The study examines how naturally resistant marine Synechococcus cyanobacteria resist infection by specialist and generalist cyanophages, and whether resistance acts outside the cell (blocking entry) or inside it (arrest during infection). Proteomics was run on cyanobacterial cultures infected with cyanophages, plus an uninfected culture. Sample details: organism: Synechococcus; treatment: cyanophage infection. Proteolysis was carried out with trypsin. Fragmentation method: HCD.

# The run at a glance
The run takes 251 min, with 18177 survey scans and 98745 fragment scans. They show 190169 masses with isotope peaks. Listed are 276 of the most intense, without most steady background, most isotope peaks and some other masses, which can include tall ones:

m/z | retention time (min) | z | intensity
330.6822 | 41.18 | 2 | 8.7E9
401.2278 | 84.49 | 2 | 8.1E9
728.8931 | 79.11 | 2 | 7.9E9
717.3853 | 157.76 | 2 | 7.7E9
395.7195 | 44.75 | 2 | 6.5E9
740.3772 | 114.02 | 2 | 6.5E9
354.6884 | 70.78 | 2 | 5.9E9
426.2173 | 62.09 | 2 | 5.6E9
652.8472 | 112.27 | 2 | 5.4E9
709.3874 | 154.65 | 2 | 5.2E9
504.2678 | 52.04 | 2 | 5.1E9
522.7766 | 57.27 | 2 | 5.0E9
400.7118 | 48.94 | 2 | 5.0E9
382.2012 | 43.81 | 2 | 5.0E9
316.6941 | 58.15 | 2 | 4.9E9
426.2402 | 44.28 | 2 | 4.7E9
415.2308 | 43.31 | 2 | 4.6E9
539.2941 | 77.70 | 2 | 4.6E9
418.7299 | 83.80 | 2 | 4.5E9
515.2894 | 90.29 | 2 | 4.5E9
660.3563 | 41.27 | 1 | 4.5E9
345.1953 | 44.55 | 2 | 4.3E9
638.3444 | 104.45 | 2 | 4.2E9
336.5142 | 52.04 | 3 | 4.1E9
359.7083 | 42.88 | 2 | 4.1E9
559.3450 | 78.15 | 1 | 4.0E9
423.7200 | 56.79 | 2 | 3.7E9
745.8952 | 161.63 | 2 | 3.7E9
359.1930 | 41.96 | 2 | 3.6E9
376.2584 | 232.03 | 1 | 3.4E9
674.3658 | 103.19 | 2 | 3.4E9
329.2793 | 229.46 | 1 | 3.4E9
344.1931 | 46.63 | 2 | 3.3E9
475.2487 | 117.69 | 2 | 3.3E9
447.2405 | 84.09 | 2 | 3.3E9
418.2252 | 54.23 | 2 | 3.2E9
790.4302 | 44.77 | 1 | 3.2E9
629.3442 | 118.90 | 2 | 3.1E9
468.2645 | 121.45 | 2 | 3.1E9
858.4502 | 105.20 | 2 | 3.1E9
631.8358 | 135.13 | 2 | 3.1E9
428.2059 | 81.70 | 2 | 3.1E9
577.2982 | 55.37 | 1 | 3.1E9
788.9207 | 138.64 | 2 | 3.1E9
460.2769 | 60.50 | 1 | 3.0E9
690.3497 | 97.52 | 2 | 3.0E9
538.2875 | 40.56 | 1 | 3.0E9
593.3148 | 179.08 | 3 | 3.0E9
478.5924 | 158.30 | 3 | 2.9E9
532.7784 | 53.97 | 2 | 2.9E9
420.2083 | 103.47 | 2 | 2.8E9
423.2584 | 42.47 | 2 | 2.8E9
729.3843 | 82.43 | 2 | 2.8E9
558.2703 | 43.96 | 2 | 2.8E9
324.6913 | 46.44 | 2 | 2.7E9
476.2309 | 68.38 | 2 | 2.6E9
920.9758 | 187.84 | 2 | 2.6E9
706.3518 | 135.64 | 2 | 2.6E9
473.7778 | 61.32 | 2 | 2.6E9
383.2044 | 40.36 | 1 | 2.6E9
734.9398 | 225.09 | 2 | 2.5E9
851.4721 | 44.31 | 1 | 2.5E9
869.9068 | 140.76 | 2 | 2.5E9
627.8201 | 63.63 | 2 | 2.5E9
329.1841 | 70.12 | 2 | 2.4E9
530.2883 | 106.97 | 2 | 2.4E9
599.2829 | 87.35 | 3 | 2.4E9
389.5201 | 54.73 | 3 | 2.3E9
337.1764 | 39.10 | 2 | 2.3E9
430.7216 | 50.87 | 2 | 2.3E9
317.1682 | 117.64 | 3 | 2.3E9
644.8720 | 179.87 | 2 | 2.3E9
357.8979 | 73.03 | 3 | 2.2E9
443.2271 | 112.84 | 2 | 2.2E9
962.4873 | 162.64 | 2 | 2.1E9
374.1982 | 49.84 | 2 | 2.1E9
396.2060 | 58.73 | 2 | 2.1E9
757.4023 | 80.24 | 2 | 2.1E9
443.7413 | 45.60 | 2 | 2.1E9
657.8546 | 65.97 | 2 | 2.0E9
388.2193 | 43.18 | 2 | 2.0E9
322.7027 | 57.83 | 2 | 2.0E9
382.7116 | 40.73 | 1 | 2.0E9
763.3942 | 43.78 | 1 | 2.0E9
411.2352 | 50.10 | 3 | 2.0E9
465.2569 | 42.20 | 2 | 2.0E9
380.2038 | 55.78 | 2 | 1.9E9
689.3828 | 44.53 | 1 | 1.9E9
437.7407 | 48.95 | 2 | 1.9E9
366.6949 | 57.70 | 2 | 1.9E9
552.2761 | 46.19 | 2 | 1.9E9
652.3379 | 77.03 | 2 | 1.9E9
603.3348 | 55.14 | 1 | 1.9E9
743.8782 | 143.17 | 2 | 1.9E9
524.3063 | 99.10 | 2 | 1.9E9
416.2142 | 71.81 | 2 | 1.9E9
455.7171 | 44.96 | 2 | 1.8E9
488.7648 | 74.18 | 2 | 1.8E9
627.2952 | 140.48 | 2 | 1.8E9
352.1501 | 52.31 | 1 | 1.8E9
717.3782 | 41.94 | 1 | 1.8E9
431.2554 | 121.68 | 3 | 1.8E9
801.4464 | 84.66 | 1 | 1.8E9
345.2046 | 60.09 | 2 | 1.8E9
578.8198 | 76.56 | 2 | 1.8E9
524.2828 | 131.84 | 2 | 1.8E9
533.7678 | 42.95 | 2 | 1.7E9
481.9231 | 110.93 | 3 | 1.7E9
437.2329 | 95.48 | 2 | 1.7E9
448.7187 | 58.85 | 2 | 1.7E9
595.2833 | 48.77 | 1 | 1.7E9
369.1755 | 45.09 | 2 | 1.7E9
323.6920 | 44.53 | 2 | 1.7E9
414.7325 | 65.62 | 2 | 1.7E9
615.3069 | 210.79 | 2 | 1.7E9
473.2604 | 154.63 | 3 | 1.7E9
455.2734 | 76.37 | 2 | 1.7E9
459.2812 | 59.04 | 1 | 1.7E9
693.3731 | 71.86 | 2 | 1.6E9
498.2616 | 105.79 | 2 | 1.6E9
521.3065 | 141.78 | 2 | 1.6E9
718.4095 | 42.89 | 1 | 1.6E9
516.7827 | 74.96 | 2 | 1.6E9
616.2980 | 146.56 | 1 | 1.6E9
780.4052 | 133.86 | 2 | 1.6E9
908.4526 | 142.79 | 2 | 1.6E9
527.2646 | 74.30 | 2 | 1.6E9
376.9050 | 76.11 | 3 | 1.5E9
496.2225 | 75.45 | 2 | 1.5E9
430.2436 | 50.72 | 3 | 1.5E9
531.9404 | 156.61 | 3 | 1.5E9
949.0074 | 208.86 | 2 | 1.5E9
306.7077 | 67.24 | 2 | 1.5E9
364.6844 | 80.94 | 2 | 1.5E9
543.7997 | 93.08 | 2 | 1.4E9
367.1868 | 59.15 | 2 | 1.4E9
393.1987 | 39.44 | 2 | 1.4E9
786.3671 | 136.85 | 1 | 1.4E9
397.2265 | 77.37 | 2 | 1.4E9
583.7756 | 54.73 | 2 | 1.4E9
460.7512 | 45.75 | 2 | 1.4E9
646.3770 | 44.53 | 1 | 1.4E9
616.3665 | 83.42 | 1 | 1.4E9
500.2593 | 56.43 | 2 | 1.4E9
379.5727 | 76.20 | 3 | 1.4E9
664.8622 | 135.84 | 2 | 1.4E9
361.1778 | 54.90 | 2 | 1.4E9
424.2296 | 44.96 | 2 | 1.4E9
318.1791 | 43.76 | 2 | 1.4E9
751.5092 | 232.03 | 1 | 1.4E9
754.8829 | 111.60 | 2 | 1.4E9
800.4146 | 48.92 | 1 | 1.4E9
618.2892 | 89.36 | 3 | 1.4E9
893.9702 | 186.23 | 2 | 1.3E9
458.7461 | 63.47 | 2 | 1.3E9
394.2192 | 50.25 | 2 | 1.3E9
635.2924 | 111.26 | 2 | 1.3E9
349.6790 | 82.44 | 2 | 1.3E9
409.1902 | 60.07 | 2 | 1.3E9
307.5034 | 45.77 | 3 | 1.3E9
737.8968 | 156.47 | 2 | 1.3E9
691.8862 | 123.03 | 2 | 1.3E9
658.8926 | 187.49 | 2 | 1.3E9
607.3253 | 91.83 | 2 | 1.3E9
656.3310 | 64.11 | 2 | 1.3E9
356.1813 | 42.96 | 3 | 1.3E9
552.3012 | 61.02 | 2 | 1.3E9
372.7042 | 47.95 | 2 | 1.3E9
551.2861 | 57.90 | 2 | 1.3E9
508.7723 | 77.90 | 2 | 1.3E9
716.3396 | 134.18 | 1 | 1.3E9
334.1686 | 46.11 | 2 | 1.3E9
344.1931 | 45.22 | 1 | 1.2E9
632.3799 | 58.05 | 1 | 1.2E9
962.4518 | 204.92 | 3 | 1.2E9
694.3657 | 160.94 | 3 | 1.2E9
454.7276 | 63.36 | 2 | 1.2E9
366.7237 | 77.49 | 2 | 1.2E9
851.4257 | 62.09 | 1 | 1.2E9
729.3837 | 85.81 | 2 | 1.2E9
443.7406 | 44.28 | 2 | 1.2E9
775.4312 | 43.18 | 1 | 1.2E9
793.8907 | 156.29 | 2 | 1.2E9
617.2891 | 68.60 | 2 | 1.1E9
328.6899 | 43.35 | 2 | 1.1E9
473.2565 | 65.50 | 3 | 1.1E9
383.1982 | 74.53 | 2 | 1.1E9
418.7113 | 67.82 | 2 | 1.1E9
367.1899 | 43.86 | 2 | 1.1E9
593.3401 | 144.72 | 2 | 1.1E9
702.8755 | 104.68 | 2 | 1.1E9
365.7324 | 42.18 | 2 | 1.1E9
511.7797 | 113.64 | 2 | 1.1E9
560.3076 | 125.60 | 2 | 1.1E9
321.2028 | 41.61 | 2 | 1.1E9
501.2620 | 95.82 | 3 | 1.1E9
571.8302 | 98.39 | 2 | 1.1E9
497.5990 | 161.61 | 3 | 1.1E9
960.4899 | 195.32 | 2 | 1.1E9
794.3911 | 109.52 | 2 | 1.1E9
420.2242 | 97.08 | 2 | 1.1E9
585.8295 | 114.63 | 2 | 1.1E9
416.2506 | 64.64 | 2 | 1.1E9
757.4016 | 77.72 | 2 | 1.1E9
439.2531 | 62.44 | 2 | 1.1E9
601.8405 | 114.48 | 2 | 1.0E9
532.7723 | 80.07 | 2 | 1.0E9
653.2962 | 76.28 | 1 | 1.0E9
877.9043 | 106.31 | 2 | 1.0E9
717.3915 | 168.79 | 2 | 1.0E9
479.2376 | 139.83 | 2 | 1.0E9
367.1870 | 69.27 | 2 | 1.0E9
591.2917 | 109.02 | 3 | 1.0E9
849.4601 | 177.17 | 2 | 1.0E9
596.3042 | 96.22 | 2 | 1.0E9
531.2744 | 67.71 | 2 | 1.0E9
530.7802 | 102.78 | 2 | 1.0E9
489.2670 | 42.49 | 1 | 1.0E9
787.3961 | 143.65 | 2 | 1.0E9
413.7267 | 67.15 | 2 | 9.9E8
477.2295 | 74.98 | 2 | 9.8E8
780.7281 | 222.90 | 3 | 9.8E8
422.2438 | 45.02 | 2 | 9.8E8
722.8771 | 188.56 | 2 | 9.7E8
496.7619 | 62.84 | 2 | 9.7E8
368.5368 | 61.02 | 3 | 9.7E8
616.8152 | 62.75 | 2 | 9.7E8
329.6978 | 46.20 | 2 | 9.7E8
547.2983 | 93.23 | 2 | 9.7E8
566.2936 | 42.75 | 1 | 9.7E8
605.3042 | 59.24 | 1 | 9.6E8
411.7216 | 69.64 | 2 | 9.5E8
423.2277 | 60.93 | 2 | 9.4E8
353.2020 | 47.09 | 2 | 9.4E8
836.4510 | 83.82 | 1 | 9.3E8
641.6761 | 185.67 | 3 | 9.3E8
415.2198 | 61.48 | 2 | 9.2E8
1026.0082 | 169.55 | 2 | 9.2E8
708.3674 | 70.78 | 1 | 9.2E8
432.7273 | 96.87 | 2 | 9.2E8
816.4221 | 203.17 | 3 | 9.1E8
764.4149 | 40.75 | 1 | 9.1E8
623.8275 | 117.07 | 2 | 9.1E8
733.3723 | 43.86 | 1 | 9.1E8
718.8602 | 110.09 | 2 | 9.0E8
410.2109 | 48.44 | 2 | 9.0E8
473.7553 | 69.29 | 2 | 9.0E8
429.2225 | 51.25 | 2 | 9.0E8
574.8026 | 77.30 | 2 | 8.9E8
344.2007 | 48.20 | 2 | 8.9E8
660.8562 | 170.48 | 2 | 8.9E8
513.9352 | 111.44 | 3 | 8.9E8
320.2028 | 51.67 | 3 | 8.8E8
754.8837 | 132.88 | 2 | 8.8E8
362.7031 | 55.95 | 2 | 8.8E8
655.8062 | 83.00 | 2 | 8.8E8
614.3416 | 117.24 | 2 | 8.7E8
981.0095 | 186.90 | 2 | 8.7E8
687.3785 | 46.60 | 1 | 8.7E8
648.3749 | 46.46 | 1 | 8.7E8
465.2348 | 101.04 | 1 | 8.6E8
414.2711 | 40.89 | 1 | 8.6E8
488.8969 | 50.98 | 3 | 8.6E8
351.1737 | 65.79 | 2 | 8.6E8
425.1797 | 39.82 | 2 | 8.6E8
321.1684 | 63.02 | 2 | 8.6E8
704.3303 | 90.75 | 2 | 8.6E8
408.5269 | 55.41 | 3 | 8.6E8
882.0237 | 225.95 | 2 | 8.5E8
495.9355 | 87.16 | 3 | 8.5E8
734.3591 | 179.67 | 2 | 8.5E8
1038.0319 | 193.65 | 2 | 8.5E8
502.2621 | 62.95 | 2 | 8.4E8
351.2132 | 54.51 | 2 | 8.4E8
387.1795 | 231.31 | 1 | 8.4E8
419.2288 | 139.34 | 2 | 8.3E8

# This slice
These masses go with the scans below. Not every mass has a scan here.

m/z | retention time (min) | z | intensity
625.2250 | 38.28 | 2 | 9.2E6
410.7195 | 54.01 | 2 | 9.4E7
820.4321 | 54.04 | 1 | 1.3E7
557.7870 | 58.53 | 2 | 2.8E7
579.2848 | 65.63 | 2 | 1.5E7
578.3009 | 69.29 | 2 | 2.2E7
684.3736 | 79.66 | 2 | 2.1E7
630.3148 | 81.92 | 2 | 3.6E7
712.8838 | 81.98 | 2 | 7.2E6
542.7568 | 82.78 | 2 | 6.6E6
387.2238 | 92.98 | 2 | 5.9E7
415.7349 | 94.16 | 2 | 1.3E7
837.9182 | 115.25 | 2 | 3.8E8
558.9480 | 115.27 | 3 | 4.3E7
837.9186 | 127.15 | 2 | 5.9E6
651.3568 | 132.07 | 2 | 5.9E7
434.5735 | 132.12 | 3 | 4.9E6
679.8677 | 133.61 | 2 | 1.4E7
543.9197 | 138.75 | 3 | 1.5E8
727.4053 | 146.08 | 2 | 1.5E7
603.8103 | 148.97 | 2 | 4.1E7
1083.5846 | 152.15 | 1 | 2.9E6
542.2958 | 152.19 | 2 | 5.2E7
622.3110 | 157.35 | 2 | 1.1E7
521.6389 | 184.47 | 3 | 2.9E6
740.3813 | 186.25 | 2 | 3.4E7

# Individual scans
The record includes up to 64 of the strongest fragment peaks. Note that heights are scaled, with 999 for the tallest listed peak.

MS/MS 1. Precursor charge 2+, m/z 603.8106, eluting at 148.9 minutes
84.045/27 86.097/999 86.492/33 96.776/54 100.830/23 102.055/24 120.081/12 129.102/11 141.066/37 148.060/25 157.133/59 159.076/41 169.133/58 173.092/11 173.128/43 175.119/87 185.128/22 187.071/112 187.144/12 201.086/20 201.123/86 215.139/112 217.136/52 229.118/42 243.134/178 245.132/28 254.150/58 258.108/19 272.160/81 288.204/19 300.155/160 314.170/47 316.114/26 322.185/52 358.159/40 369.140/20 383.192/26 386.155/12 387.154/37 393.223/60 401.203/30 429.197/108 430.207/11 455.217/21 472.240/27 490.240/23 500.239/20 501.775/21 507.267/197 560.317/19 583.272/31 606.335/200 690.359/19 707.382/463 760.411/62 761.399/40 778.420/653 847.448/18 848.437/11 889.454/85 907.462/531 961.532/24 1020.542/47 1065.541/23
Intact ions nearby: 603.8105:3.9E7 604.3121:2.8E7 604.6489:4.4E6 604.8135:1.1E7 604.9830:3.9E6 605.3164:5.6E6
Peptide: ADIEATVNAFR (confident)
Peak assignments: [(84.045, "immonium E-H2O"), (86.097, "immonium L/I"), (102.055, "immonium E"), (120.081, "immonium F"), (159.076, "a2"), (173.092, "int. AT"), (173.128, "int. TV-CO"), (175.119, "y1"), (187.071, "b2"), (201.086, "int. EA"), (201.123, "int. TV"), (215.139, "int. IE-CO"), (229.118, "int. DI"), (243.134, "int. IE"), (272.160, "a3"), (300.155, "b3"), (314.170, "int. IEA"), (322.185, "y2"), (358.159, "int. DIE"), (393.223, "y3"), (401.203, "a4"), (429.197, "b4"), (472.240, "a5"), (490.240, "y4-NH3"), (500.239, "b5"), (501.775, "y9-H2O++"), (507.267, "y4"), (583.272, "b6-H2O"), (606.335, "y5"), (690.359, "y6-NH3"), (707.382, "y6"), (760.411, "y7-H2O"), (761.399, "y7-NH3"), (778.420, "y7"), (889.454, "y8-H2O"), (907.462, "y8"), (1020.542, "y9")]

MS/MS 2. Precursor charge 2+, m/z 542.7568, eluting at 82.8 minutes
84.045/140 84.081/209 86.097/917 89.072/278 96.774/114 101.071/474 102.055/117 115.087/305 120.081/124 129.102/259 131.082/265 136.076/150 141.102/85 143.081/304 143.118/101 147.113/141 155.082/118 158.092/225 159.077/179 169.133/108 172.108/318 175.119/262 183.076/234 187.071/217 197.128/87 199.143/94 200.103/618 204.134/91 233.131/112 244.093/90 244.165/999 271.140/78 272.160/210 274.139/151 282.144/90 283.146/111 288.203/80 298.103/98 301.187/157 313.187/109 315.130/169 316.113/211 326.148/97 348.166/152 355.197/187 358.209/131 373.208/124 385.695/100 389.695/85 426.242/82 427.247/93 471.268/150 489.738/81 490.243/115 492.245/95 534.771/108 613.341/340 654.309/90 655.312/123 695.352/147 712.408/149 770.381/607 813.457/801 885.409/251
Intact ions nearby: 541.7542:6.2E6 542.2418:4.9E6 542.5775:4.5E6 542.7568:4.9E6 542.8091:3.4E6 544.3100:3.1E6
Peptide: no confident match

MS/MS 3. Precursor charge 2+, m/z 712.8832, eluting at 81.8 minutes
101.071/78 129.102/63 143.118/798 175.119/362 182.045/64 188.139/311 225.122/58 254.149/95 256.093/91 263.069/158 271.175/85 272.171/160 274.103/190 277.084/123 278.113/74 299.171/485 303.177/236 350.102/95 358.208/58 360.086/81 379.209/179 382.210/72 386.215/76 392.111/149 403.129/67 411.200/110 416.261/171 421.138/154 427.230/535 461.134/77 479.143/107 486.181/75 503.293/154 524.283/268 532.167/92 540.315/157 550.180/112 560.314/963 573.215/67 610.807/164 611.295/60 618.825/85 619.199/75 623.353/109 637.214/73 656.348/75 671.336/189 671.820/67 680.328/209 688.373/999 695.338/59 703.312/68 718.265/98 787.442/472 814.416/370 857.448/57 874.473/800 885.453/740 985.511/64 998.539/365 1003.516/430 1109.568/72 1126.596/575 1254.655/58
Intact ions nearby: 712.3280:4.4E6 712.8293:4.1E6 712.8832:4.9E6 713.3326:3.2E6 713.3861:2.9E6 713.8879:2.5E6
Peptide: [+57.0215]-LQQIATGGNVNPR (fairly confident)
Peak assignments: [(101.071, "immonium Q"), (143.118, "a1"), (175.119, "y1"), (271.175, "a2"), (272.171, "y2"), (299.171, "b2"), (386.215, "y3"), (427.230, "b3"), (540.315, "b4"), (618.825, "y12-H2O++"), (656.348, "y6"), (814.416, "y8"), (885.453, "y9"), (998.539, "y10"), (1109.568, "y11-NH3"), (1126.596, "y11"), (1254.655, "y12")]

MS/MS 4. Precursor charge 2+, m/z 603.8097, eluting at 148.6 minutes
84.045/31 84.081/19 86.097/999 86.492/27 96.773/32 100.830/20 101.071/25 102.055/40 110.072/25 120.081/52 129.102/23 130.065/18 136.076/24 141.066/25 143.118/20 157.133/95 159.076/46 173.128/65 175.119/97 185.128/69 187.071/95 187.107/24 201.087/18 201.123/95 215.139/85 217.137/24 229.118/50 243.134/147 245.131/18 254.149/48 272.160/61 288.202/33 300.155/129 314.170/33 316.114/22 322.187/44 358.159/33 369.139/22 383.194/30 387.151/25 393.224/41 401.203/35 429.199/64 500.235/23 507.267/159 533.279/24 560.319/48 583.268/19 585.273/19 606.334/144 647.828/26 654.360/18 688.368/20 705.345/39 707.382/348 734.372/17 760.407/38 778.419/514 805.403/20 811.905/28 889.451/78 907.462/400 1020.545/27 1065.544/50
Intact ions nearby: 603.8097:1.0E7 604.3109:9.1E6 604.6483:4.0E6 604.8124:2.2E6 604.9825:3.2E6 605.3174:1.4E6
The same precursor as scan 1 and at about the same time. Recurring here: that scan's y2, y3, y4, y5, y6, y7, y8 and y9.
Peptide: ADIEATVNAFR (confident)
Peak assignments: [(84.045, "immonium E-H2O"), (86.097, "immonium L/I"), (102.055, "immonium E"), (120.081, "immonium F"), (159.076, "a2"), (173.128, "int. TV-CO"), (175.119, "y1"), (187.071, "b2"), (201.087, "int. EA"), (201.123, "int. TV"), (215.139, "int. IE-CO"), (229.118, "int. DI"), (243.134, "int. IE"), (272.160, "a3"), (300.155, "b3"), (314.170, "int. IEA"), (322.187, "y2"), (358.159, "int. DIE"), (393.224, "y3"), (401.203, "a4"), (429.199, "b4"), (500.235, "b5"), (507.267, "y4"), (583.268, "b6-H2O"), (606.334, "y5"), (707.382, "y6"), (760.407, "y7-H2O"), (778.419, "y7"), (889.451, "y8-H2O"), (907.462, "y8"), (1020.545, "y9")]

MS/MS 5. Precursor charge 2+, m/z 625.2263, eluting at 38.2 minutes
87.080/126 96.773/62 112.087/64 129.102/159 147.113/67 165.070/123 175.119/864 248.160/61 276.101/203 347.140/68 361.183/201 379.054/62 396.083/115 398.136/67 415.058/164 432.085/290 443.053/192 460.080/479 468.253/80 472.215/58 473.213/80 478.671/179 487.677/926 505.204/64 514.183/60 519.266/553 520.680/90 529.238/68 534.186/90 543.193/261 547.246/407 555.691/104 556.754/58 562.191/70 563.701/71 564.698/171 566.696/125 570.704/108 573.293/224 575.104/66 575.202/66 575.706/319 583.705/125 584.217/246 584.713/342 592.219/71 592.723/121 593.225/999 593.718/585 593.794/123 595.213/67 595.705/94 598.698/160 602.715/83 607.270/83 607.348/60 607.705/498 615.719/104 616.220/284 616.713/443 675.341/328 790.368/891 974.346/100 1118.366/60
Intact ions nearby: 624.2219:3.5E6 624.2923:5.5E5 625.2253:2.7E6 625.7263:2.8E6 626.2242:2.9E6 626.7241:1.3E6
Peptide: unidentified

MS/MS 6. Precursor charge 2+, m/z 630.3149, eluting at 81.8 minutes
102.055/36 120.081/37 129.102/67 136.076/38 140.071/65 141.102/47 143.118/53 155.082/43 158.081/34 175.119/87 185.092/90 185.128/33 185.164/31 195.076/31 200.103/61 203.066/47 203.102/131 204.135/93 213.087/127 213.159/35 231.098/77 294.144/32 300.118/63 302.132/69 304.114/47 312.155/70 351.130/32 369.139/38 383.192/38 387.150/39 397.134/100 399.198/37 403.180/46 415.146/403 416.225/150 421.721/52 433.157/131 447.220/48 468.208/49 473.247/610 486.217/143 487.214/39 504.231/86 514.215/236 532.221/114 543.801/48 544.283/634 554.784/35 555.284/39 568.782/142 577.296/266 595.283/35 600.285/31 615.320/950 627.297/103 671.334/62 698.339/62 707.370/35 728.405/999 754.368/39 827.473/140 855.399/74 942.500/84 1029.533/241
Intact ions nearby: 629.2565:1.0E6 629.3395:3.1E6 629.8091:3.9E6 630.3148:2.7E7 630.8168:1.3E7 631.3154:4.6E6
Peptide: ETSDVLAAGPGSR (confident)
Peak assignments: [(102.055, "a1"), (155.082, "int. GP"), (175.119, "y1"), (185.128, "int. LA"), (185.164, "int. VL-CO"), (200.103, "int. AAG"), (203.066, "int. SD"), (203.102, "a2"), (213.087, "b2-H2O"), (213.159, "int. VL"), (231.098, "b2"), (300.118, "b3-H2O"), (302.132, "int. SDV"), (304.114, "int. TSD"), (399.198, "y4-NH3"), (403.180, "int. TSDV"), (415.146, "b4-H2O"), (416.225, "y4"), (433.157, "b4"), (473.247, "y5"), (504.231, "a5"), (514.215, "b5-H2O"), (532.221, "b5"), (544.283, "y6"), (615.320, "y7"), (627.297, "b6-H2O"), (698.339, "b7-H2O"), (728.405, "y8"), (827.473, "y9"), (942.500, "y10"), (1029.533, "y11")]

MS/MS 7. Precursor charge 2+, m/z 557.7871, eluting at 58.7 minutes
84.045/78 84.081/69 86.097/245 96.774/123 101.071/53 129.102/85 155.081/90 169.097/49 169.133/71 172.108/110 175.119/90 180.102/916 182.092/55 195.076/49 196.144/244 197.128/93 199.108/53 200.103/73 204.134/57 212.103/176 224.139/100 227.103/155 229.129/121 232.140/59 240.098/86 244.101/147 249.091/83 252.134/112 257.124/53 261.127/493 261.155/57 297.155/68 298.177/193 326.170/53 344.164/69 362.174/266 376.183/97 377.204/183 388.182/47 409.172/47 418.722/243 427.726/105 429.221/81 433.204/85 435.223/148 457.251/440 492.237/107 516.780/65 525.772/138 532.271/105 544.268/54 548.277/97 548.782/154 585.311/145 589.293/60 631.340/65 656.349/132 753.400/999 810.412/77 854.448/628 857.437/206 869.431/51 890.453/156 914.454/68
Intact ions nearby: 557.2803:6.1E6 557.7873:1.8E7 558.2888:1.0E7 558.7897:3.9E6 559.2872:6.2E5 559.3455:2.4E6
Peptide: LM[+15.9949]TPAQPQGR (confident)
Peak assignments: [(84.045, "immonium Q-NH3"), (86.097, "immonium L/I"), (101.071, "immonium Q"), (169.097, "int. PA"), (172.108, "int. AQ-CO"), (175.119, "y1"), (197.128, "b2-CH4SO"), (199.108, "int. TP"), (200.103, "int. AQ"), (232.140, "y2"), (249.091, "int. M[+15.9949]T"), (261.127, "b2"), (297.155, "int. PAQ"), (298.177, "b3-CH4SO"), (344.164, "b3-H2O"), (362.174, "b3"), (377.204, "y7++"), (418.722, "y8-H2O++"), (427.726, "y8++"), (457.251, "y4"), (492.237, "y9-H2O++"), (548.782, "precursor-H2O++"), (585.311, "y5"), (656.349, "y6"), (753.400, "y7"), (854.448, "y8")]

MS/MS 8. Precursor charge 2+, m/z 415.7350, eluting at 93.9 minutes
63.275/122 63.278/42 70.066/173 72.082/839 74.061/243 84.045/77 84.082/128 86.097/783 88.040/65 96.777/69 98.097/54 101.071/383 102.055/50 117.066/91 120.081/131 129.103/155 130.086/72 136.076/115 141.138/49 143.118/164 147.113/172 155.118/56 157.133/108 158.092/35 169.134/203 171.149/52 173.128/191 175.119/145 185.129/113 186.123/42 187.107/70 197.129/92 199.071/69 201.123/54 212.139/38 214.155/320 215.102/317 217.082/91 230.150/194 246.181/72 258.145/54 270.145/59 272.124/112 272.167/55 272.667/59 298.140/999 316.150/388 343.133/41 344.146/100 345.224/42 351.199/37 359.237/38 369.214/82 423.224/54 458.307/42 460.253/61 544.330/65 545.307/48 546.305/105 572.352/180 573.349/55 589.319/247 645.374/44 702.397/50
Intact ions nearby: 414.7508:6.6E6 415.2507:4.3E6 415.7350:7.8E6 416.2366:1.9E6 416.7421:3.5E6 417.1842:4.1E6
Peptide: [+57.0215]-AIDDLVK (tentative)
Peak assignments: [(72.082, "immonium V"), (84.082, "immonium K-NH3"), (86.097, "immonium L/I"), (88.040, "immonium D"), (101.071, "a1"), (129.103, "y1-H2O"), (130.086, "y1-NH3"), (147.113, "y1"), (214.155, "a2"), (246.181, "y2"), (344.146, "int. IDD"), (589.319, "y5"), (702.397, "y6")]

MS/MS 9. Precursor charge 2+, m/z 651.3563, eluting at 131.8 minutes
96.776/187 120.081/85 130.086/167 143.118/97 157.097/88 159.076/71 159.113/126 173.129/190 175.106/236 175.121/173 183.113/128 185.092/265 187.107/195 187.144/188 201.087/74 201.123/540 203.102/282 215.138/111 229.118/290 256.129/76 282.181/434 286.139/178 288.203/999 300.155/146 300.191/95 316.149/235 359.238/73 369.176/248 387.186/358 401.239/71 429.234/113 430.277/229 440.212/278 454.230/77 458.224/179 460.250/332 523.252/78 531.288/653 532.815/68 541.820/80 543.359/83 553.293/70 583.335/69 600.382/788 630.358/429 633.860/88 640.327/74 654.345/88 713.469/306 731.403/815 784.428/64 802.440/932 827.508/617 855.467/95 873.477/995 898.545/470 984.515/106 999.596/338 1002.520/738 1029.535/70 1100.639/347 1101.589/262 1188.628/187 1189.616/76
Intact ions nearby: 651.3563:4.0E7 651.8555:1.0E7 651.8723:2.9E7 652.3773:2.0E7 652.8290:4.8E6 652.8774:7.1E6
Peptide: ISVEAATVAGDIR (confident)
Peak assignments: [(159.113, "int. SV-CO"), (173.129, "a2"), (175.121, "y1"), (183.113, "b2-H2O"), (187.107, "int. SV"), (201.087, "int. EA"), (201.123, "b2"), (229.118, "int. VE"), (282.181, "b3-H2O"), (286.139, "int. GDI"), (288.203, "y2"), (300.155, "int. VEA"), (300.191, "b3"), (316.149, "int. SVE"), (387.186, "int. SVEA"), (401.239, "a4"), (429.234, "b4"), (460.250, "y4"), (531.288, "y5"), (553.293, "b6-H2O"), (630.358, "y6"), (654.345, "b7-H2O"), (731.403, "y7"), (784.428, "y8-H2O"), (802.440, "y8"), (855.467, "y9-H2O"), (873.477, "y9"), (984.515, "y10-H2O"), (1002.520, "y10"), (1101.589, "y11"), (1188.628, "y12")]
Likely interfering peptide: TTTTANLGIALAR (2+), giving b2 203.102, y3 359.238, y4 430.277, y5 543.359, y6 600.382, y7 713.469, y8 827.508, y9 898.545, y10 999.596, y11 1100.639

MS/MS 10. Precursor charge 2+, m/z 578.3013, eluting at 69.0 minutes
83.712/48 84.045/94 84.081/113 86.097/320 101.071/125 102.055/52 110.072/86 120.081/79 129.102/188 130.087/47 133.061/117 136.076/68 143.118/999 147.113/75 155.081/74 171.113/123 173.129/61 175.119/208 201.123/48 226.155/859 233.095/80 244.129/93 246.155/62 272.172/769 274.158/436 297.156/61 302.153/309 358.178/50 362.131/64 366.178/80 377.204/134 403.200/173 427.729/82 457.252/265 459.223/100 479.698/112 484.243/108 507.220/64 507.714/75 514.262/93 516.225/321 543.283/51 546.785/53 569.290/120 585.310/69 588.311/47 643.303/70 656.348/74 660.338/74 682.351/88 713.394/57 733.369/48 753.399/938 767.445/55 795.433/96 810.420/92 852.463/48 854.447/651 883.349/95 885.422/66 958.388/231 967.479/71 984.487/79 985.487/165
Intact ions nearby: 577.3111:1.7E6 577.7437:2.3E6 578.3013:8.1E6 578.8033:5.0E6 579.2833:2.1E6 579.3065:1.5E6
Compared with scan 7, the neutral mass is about 41.03 Da heavier. Recurring here: scan 7's y1, y4, y5, y6, y7, y7++, y8 and y8++. Shifted by that mass: that scan's b2 to 302.153, b3 to 403.200.
Peptide: [+57.0215]-LMTPAQPQGR (fairly confident)
Peak assignments: [(84.045, "immonium Q-NH3"), (86.097, "immonium L/I"), (101.071, "immonium Q"), (143.118, "a1"), (171.113, "b1"), (175.119, "y1"), (233.095, "int. MT"), (274.158, "a2"), (297.156, "int. PAQ"), (302.153, "b2"), (377.204, "y7++"), (403.200, "b3"), (427.729, "y8++"), (457.252, "y4"), (484.243, "y9-H2O++"), (569.290, "precursor-H2O++"), (585.310, "y5"), (656.348, "y6"), (753.399, "y7"), (854.447, "y8"), (967.479, "y9-H2O"), (985.487, "y9")]

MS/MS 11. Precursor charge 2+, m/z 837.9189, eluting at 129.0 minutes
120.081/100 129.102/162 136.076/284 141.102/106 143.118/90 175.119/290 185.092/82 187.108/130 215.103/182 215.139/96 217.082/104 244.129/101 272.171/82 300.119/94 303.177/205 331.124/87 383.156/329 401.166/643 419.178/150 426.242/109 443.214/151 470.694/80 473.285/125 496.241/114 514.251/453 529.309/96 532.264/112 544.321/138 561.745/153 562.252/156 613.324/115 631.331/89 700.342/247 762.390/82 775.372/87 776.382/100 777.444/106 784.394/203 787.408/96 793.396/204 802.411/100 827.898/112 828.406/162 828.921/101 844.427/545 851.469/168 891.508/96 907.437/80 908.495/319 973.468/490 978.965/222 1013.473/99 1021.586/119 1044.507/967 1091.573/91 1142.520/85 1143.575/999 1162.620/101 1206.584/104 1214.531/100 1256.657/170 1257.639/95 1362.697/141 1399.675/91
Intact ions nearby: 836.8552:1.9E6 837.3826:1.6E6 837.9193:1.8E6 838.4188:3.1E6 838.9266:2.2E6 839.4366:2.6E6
Peptide: DTTTIVAEGNEAAVGAR (confident)
Peak assignments: [(175.119, "y1"), (215.139, "int. TI"), (217.082, "b2"), (300.119, "b3-H2O"), (303.177, "y3"), (401.166, "b4-H2O"), (419.178, "b4"), (473.285, "y5"), (514.251, "b5-H2O"), (532.264, "b5"), (544.321, "y6"), (613.324, "b6-H2O"), (631.331, "b6"), (787.408, "y8"), (828.921, "precursor-H2O++"), (844.427, "y9"), (973.468, "y10"), (1044.507, "y11"), (1143.575, "y12"), (1256.657, "y13")]

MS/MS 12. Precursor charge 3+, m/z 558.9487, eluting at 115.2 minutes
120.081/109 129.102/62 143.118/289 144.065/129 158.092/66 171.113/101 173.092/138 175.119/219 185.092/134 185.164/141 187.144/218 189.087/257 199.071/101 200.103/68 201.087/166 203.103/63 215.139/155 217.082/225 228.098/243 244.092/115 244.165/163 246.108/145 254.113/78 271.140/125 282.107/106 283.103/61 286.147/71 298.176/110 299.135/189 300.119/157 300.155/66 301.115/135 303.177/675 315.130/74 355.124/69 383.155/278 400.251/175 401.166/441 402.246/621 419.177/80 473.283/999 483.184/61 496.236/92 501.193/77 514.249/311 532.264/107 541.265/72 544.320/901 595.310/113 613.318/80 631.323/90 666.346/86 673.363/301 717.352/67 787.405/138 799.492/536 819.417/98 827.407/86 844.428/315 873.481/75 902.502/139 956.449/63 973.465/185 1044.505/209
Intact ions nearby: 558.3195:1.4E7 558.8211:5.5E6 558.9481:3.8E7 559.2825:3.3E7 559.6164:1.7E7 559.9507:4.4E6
Same neutral mass as scan 11, at another charge, but 14 min earlier. The peaks in common include scan 11's y1, y3, y5, y6, y8, y9, y10 and y11.
Peptide: DTTTIVAEGNEAAVGAR (confident)
Peak assignments: [(143.118, "int. VA-CO"), (158.092, "y1-NH3"), (171.113, "int. VA"), (173.092, "int. AE-CO"), (175.119, "y1"), (185.092, "int. TT-H2O"), (187.144, "int. TI-CO"), (189.087, "a2"), (199.071, "b2-H2O"), (201.087, "int. AE"), (203.103, "int. TT"), (215.139, "int. TI"), (217.082, "b2"), (244.092, "int. NE"), (283.103, "int. EGN-H2O"), (286.147, "y3-NH3"), (300.119, "b3-H2O"), (300.155, "int. VAE"), (301.115, "int. EGN"), (303.177, "y3"), (315.130, "int. NEA"), (401.166, "b4-H2O"), (402.246, "y4"), (419.177, "b4"), (473.283, "y5"), (514.249, "b5-H2O"), (532.264, "b5"), (544.320, "y6"), (613.318, "b6-H2O"), (631.323, "b6"), (673.363, "y7"), (787.405, "y8"), (827.407, "y9-NH3"), (844.428, "y9"), (956.449, "y10-NH3"), (973.465, "y10"), (1044.505, "y11")]

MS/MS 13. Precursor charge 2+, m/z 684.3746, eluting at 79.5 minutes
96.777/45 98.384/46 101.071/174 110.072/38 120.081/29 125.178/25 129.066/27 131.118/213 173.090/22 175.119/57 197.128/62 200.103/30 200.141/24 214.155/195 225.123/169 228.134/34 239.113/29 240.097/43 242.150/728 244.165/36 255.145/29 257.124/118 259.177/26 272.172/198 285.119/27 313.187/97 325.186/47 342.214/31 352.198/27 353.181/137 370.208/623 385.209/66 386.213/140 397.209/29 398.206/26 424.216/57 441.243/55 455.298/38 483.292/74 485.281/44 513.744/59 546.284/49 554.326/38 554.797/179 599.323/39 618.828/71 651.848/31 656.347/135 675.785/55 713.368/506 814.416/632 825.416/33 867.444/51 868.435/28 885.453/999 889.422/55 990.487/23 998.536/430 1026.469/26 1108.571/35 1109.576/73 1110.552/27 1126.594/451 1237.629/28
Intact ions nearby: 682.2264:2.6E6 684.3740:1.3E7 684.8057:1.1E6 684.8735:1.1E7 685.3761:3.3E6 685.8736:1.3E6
Compared with scan 3, the neutral mass is about 57.02 Da lighter. The peaks in common include scan 3's y1, y2, y3, y6, y8, y9, y10 and y11. Shifted by that mass: scan 3's b2 to 242.150, b3 to 370.208, b4 to 483.292.
Peptide: LQQIATGGNVNPR (confident)
Peak assignments: [(101.071, "immonium Q"), (173.090, "int. AT"), (175.119, "y1"), (214.155, "a2"), (225.123, "b2-NH3"), (242.150, "b2"), (255.145, "y2-NH3"), (257.124, "int. QQ"), (272.172, "y2"), (313.187, "int. QIA"), (342.214, "a3"), (352.198, "b3-H2O"), (353.181, "b3-NH3"), (370.208, "b3"), (386.213, "y3"), (441.243, "int. QQIA"), (455.298, "a4"), (483.292, "b4"), (485.281, "y4"), (554.326, "b5"), (554.797, "y11-H2O++"), (599.323, "y5"), (618.828, "y12-H2O++"), (656.347, "y6"), (713.368, "y7"), (814.416, "y8"), (867.444, "y9-H2O"), (885.453, "y9"), (998.536, "y10"), (1109.576, "y11-NH3"), (1126.594, "y11"), (1237.629, "y12-NH3")]

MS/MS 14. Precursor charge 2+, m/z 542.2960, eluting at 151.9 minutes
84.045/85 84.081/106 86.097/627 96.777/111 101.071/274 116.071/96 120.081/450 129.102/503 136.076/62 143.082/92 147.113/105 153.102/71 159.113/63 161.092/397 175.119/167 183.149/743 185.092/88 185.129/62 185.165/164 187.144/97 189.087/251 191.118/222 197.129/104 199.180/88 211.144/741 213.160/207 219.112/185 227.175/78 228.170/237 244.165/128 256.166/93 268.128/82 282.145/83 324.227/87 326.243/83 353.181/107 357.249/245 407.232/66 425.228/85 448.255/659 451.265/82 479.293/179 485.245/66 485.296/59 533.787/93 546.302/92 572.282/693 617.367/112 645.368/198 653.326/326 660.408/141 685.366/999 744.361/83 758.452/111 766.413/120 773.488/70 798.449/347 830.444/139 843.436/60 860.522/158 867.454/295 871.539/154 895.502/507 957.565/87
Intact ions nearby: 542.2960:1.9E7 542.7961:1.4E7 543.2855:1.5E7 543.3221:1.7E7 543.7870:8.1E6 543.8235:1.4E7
Peptide: TSPLISFYR (confident)
Peak assignments: [(86.097, "immonium L/I"), (120.081, "immonium F"), (136.076, "immonium Y"), (161.092, "a2"), (175.119, "y1"), (183.149, "int. PL-CO"), (185.092, "int. SP"), (189.087, "b2"), (199.180, "int. LI-CO"), (211.144, "int. PL"), (227.175, "int. LI"), (268.128, "b3-H2O"), (324.227, "int. PLI"), (448.255, "y7++"), (485.245, "y3"), (533.787, "precursor-NH3++"), (572.282, "y4"), (685.366, "y5"), (798.449, "y6"), (895.502, "y7")]

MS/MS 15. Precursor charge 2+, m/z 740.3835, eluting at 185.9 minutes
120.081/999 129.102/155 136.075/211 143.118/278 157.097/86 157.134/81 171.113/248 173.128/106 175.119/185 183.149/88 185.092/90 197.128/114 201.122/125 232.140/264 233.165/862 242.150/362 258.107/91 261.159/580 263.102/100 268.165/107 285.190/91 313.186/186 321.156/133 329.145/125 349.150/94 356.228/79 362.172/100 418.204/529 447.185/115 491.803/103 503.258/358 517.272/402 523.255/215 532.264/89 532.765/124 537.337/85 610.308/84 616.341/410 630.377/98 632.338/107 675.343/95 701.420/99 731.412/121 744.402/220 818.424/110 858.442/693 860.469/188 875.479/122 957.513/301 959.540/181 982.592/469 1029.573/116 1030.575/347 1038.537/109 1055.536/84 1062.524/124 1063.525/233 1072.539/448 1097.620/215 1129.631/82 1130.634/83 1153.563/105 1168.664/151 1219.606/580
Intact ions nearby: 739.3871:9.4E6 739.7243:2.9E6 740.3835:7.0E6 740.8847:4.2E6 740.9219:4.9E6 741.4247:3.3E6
Peptide: FLFDVNQVVGEGR (confident)
Peak assignments: [(120.081, "immonium F"), (129.102, "int. VG-CO"), (157.097, "int. VG"), (175.119, "y1"), (232.140, "y2"), (233.165, "a2"), (261.159, "b2"), (263.102, "int. FD"), (329.145, "int. DVN"), (362.172, "int. FDV"), (418.204, "y4"), (517.272, "y5"), (523.255, "b4"), (610.308, "y11++"), (616.341, "y6"), (744.402, "y7"), (858.442, "y8"), (957.513, "y9"), (1072.539, "y10"), (1219.606, "y11")]

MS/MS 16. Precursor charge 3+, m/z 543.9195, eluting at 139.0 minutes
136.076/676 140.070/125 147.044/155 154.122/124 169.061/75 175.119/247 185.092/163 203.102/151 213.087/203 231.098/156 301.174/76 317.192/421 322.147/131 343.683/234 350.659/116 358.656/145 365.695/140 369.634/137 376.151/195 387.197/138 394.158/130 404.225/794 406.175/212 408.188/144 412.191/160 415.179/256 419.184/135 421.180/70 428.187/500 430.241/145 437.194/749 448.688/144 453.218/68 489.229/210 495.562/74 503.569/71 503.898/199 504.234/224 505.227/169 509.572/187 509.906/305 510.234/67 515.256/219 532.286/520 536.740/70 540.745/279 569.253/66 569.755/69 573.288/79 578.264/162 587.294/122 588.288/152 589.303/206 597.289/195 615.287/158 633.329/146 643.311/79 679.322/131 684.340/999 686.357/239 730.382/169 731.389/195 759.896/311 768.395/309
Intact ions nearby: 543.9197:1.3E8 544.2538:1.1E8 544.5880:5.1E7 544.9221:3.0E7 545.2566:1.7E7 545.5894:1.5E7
Peptide: unassigned

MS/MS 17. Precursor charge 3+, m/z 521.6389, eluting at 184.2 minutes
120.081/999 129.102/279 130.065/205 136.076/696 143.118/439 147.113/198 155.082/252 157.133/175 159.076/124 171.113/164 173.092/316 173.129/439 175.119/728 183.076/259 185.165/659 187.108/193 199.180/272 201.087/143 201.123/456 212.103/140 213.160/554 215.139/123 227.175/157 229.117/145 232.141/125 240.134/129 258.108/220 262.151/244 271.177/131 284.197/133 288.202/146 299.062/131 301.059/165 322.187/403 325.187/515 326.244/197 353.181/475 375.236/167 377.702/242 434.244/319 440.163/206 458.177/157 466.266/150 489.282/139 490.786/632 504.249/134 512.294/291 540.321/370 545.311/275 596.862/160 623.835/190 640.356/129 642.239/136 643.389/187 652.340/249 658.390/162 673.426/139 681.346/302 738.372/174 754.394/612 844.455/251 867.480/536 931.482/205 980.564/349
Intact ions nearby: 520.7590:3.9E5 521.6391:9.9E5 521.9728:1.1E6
Peptide: EAGLLVLINQHISR (confident)
Peak assignments: [(173.092, "a2"), (175.119, "y1"), (183.076, "b2-H2O"), (201.087, "b2"), (258.108, "b3"), (262.151, "y2"), (284.197, "int. GLL"), (326.244, "int. LLV"), (353.181, "b4-H2O"), (375.236, "y3"), (377.702, "y6++"), (434.244, "y7++"), (466.266, "b5-H2O"), (490.786, "y8++"), (512.294, "y4"), (540.321, "y9++"), (596.862, "y10++"), (640.356, "y5"), (754.394, "y6"), (867.480, "y7"), (980.564, "y8")]

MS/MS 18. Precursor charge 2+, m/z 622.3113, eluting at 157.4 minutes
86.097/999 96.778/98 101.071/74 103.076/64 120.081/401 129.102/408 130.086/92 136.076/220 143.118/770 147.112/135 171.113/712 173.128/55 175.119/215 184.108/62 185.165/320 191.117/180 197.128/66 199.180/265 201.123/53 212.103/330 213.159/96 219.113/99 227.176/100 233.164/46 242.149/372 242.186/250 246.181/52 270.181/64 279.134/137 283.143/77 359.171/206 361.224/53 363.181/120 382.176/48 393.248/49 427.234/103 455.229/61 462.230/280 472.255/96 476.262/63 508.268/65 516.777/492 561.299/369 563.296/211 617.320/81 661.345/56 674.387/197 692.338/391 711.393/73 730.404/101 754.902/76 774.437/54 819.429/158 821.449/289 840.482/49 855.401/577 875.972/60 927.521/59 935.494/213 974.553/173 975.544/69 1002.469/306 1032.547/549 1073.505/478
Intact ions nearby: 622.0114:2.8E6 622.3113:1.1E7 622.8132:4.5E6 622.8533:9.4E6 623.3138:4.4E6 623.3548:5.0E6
Peptide: AVAFYESLGMR (confident)
Peak assignments: [(86.097, "immonium L/I"), (120.081, "immonium F"), (136.076, "immonium Y"), (143.118, "a2"), (171.113, "b2"), (173.128, "int. SL-CO"), (175.119, "y1"), (191.117, "int. AF-CO"), (201.123, "int. SL"), (219.113, "int. AF"), (242.149, "b3"), (363.181, "y3"), (382.176, "int. AFY"), (476.262, "y4"), (563.296, "y5"), (692.338, "y6"), (855.401, "y7"), (1002.469, "y8"), (1073.505, "y9")]

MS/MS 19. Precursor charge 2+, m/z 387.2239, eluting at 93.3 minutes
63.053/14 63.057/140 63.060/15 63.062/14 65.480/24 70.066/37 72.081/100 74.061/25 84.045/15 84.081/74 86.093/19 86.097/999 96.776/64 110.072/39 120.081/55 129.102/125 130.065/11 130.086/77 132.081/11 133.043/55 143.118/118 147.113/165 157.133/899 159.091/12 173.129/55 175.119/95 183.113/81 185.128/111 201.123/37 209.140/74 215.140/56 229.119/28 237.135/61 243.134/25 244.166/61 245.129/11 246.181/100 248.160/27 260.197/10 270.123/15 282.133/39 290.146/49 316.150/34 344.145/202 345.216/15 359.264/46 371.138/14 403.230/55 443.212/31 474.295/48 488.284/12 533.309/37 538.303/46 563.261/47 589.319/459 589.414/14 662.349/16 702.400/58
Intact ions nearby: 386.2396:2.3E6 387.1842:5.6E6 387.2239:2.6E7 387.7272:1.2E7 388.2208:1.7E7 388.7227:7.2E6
Peptide: AIDDLVK (confident)
Peak assignments: [(72.081, "immonium V"), (84.081, "immonium K-NH3"), (86.097, "immonium L/I"), (129.102, "y1-H2O"), (130.086, "y1-NH3"), (147.113, "y1"), (157.133, "a2"), (185.128, "b2"), (201.123, "int. ID-CO"), (229.119, "int. ID"), (246.181, "y2"), (344.145, "int. IDD"), (359.264, "y3"), (443.212, "int. DDLV"), (474.295, "y4"), (589.319, "y5"), (702.400, "y6")]

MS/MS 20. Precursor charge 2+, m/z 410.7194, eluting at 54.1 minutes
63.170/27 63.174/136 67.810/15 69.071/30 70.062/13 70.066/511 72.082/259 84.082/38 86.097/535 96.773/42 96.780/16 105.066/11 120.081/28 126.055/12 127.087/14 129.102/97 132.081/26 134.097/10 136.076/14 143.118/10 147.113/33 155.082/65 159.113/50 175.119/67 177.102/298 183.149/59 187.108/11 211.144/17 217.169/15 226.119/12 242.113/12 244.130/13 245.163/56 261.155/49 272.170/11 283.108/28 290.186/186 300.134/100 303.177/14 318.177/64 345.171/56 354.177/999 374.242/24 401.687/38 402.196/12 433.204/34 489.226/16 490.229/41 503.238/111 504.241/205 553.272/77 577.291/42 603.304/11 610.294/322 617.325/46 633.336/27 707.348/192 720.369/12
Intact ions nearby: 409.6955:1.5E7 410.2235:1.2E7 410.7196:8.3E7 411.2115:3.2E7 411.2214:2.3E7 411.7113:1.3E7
Peptide: IPGSYQR (fairly confident)
Peak assignments: [(70.066, "immonium P"), (86.097, "immonium L/I"), (127.087, "int. PG-CO"), (136.076, "immonium Y"), (155.082, "int. PG"), (175.119, "y1"), (183.149, "a2"), (211.144, "b2"), (242.113, "int. PGS"), (303.177, "y2"), (345.171, "y6-H2O++"), (354.177, "y6++"), (553.272, "y4"), (610.294, "y5"), (707.348, "y6")]

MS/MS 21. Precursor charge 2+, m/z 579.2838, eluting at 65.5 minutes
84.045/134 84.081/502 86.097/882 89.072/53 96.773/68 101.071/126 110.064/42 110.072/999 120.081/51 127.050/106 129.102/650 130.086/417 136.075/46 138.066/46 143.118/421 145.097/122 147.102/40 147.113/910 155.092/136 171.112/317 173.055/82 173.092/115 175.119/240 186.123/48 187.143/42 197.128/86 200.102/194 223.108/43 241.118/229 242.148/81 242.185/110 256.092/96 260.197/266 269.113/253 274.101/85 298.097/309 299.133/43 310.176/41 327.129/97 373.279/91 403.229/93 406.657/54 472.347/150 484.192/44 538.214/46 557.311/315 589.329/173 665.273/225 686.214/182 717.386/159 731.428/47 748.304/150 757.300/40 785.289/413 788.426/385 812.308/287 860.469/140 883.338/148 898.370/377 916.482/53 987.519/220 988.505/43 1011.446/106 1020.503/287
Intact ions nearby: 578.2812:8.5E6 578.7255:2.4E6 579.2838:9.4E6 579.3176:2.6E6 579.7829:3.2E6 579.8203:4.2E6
Peptide: HC[+57.0215]ESGDVLLK (confident)
Peak assignments: [(84.045, "immonium E-H2O"), (84.081, "immonium K-NH3"), (86.097, "immonium L/I"), (110.072, "immonium H"), (129.102, "y1-H2O"), (130.086, "y1-NH3"), (147.113, "y1"), (173.055, "int. GD"), (242.185, "y2-H2O"), (256.092, "int. ESG-H2O"), (260.197, "y2"), (274.101, "int. ESG"), (298.097, "b2"), (373.279, "y3"), (472.347, "y4"), (686.214, "b6"), (731.428, "y7"), (785.289, "b7"), (860.469, "y8"), (898.370, "b8"), (1011.446, "b9"), (1020.503, "y9")]

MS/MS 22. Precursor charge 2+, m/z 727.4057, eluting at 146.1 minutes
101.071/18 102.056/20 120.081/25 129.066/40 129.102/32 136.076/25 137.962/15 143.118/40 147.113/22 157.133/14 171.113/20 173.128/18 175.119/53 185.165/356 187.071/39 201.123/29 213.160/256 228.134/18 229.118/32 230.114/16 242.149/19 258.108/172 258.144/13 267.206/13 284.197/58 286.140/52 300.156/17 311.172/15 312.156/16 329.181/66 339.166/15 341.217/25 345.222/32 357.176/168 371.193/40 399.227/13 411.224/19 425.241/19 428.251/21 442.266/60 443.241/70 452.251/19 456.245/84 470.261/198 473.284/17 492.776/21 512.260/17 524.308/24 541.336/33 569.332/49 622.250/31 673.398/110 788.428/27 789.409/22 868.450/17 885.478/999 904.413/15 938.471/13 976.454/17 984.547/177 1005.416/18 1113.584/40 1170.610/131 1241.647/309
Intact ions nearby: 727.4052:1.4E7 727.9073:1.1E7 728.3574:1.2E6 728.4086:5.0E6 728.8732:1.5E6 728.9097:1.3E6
Peptide: IVAGEVPDSLQGLR (confident)
Peak assignments: [(101.071, "immonium Q"), (102.056, "immonium E"), (129.066, "int. AG"), (143.118, "int. VA-CO"), (171.113, "int. VA"), (173.128, "int. SL-CO"), (175.119, "y1"), (185.165, "a2"), (187.071, "int. GE"), (201.123, "int. SL"), (213.160, "b2"), (228.134, "int. VAG"), (229.118, "int. EV"), (242.149, "int. LQ"), (258.108, "int. AGE"), (284.197, "b3"), (286.140, "int. GEV"), (311.172, "int. SLQ-H2O"), (312.156, "int. VPD"), (329.181, "int. SLQ"), (341.217, "b4"), (345.222, "y3"), (357.176, "int. VAGE"), (442.266, "a5"), (443.241, "y8++"), (452.251, "b5-H2O"), (470.261, "b5"), (473.284, "y4"), (492.776, "y9++"), (541.336, "a6"), (569.332, "b6"), (673.398, "y6"), (788.428, "y7"), (885.478, "y8"), (984.547, "y9"), (1113.584, "y10"), (1170.610, "y11"), (1241.647, "y12")]

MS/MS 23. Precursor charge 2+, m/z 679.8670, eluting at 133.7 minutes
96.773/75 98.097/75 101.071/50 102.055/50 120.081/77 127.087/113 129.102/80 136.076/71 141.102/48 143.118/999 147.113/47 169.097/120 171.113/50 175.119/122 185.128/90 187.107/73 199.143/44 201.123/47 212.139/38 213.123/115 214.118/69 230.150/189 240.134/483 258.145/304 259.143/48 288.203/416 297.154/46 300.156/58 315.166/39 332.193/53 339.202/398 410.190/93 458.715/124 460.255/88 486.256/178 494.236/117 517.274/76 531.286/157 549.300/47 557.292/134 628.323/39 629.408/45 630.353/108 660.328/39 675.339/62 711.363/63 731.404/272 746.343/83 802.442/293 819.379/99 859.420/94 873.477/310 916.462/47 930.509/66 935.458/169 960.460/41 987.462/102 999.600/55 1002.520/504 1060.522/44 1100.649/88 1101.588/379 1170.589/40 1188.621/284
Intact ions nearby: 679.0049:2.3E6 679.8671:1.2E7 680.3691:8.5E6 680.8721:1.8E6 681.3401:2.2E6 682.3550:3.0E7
Relative to scan 9, this peptide measures about 57.02 Da heavier. The peaks in common include scan 9's y5, y6, y7, y8, y9, y10, y11 and y12. Shifted by that mass: that scan's b2 to 258.145, b4 to 486.256.
Peptide: [+57.0215]-ISVEAATVAGDIR (fairly confident)
Peak assignments: [(102.055, "immonium E"), (143.118, "a1"), (169.097, "int. SV-H2O"), (171.113, "b1"), (175.119, "y1"), (187.107, "int. SV"), (201.123, "int. TV"), (230.150, "a2"), (240.134, "b2-H2O"), (258.145, "b2"), (288.203, "y2"), (300.156, "int. VEA"), (339.202, "b3-H2O"), (460.255, "y4"), (486.256, "b4"), (531.286, "y5"), (557.292, "b5"), (628.323, "b6"), (630.353, "y6"), (711.363, "b7-H2O"), (731.404, "y7"), (802.442, "y8"), (873.477, "y9"), (1002.520, "y10"), (1101.588, "y11"), (1188.621, "y12")]

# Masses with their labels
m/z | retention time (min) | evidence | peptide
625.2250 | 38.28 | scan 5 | unassigned
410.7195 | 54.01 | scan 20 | IPGSYQR
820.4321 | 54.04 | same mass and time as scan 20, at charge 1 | IPGSYQR
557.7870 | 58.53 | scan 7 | LM[+15.9949]TPAQPQGR
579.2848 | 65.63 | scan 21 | HC[+57.0215]ESGDVLLK
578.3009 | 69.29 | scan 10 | [+57.0215]-LMTPAQPQGR
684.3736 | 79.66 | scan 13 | LQQIATGGNVNPR
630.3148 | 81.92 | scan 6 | ETSDVLAAGPGSR
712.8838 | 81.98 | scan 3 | [+57.0215]-LQQIATGGNVNPR
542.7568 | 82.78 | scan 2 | unassigned
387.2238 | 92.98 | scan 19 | AIDDLVK
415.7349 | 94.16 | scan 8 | [+57.0215]-AIDDLVK (uncertain)
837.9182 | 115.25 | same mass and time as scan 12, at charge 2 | DTTTIVAEGNEAAVGAR
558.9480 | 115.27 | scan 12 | DTTTIVAEGNEAAVGAR
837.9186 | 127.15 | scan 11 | DTTTIVAEGNEAAVGAR
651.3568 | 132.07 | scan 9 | ISVEAATVAGDIR
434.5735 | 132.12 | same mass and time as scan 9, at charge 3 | ISVEAATVAGDIR
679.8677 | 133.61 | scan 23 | [+57.0215]-ISVEAATVAGDIR
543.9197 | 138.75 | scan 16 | unassigned
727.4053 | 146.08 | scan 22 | IVAGEVPDSLQGLR
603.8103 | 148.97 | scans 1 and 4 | ADIEATVNAFR
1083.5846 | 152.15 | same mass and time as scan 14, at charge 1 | TSPLISFYR
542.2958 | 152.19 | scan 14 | TSPLISFYR
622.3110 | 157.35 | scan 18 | AVAFYESLGMR
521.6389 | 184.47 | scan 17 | EAGLLVLINQHISR
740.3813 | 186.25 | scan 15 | FLFDVNQVVGEGR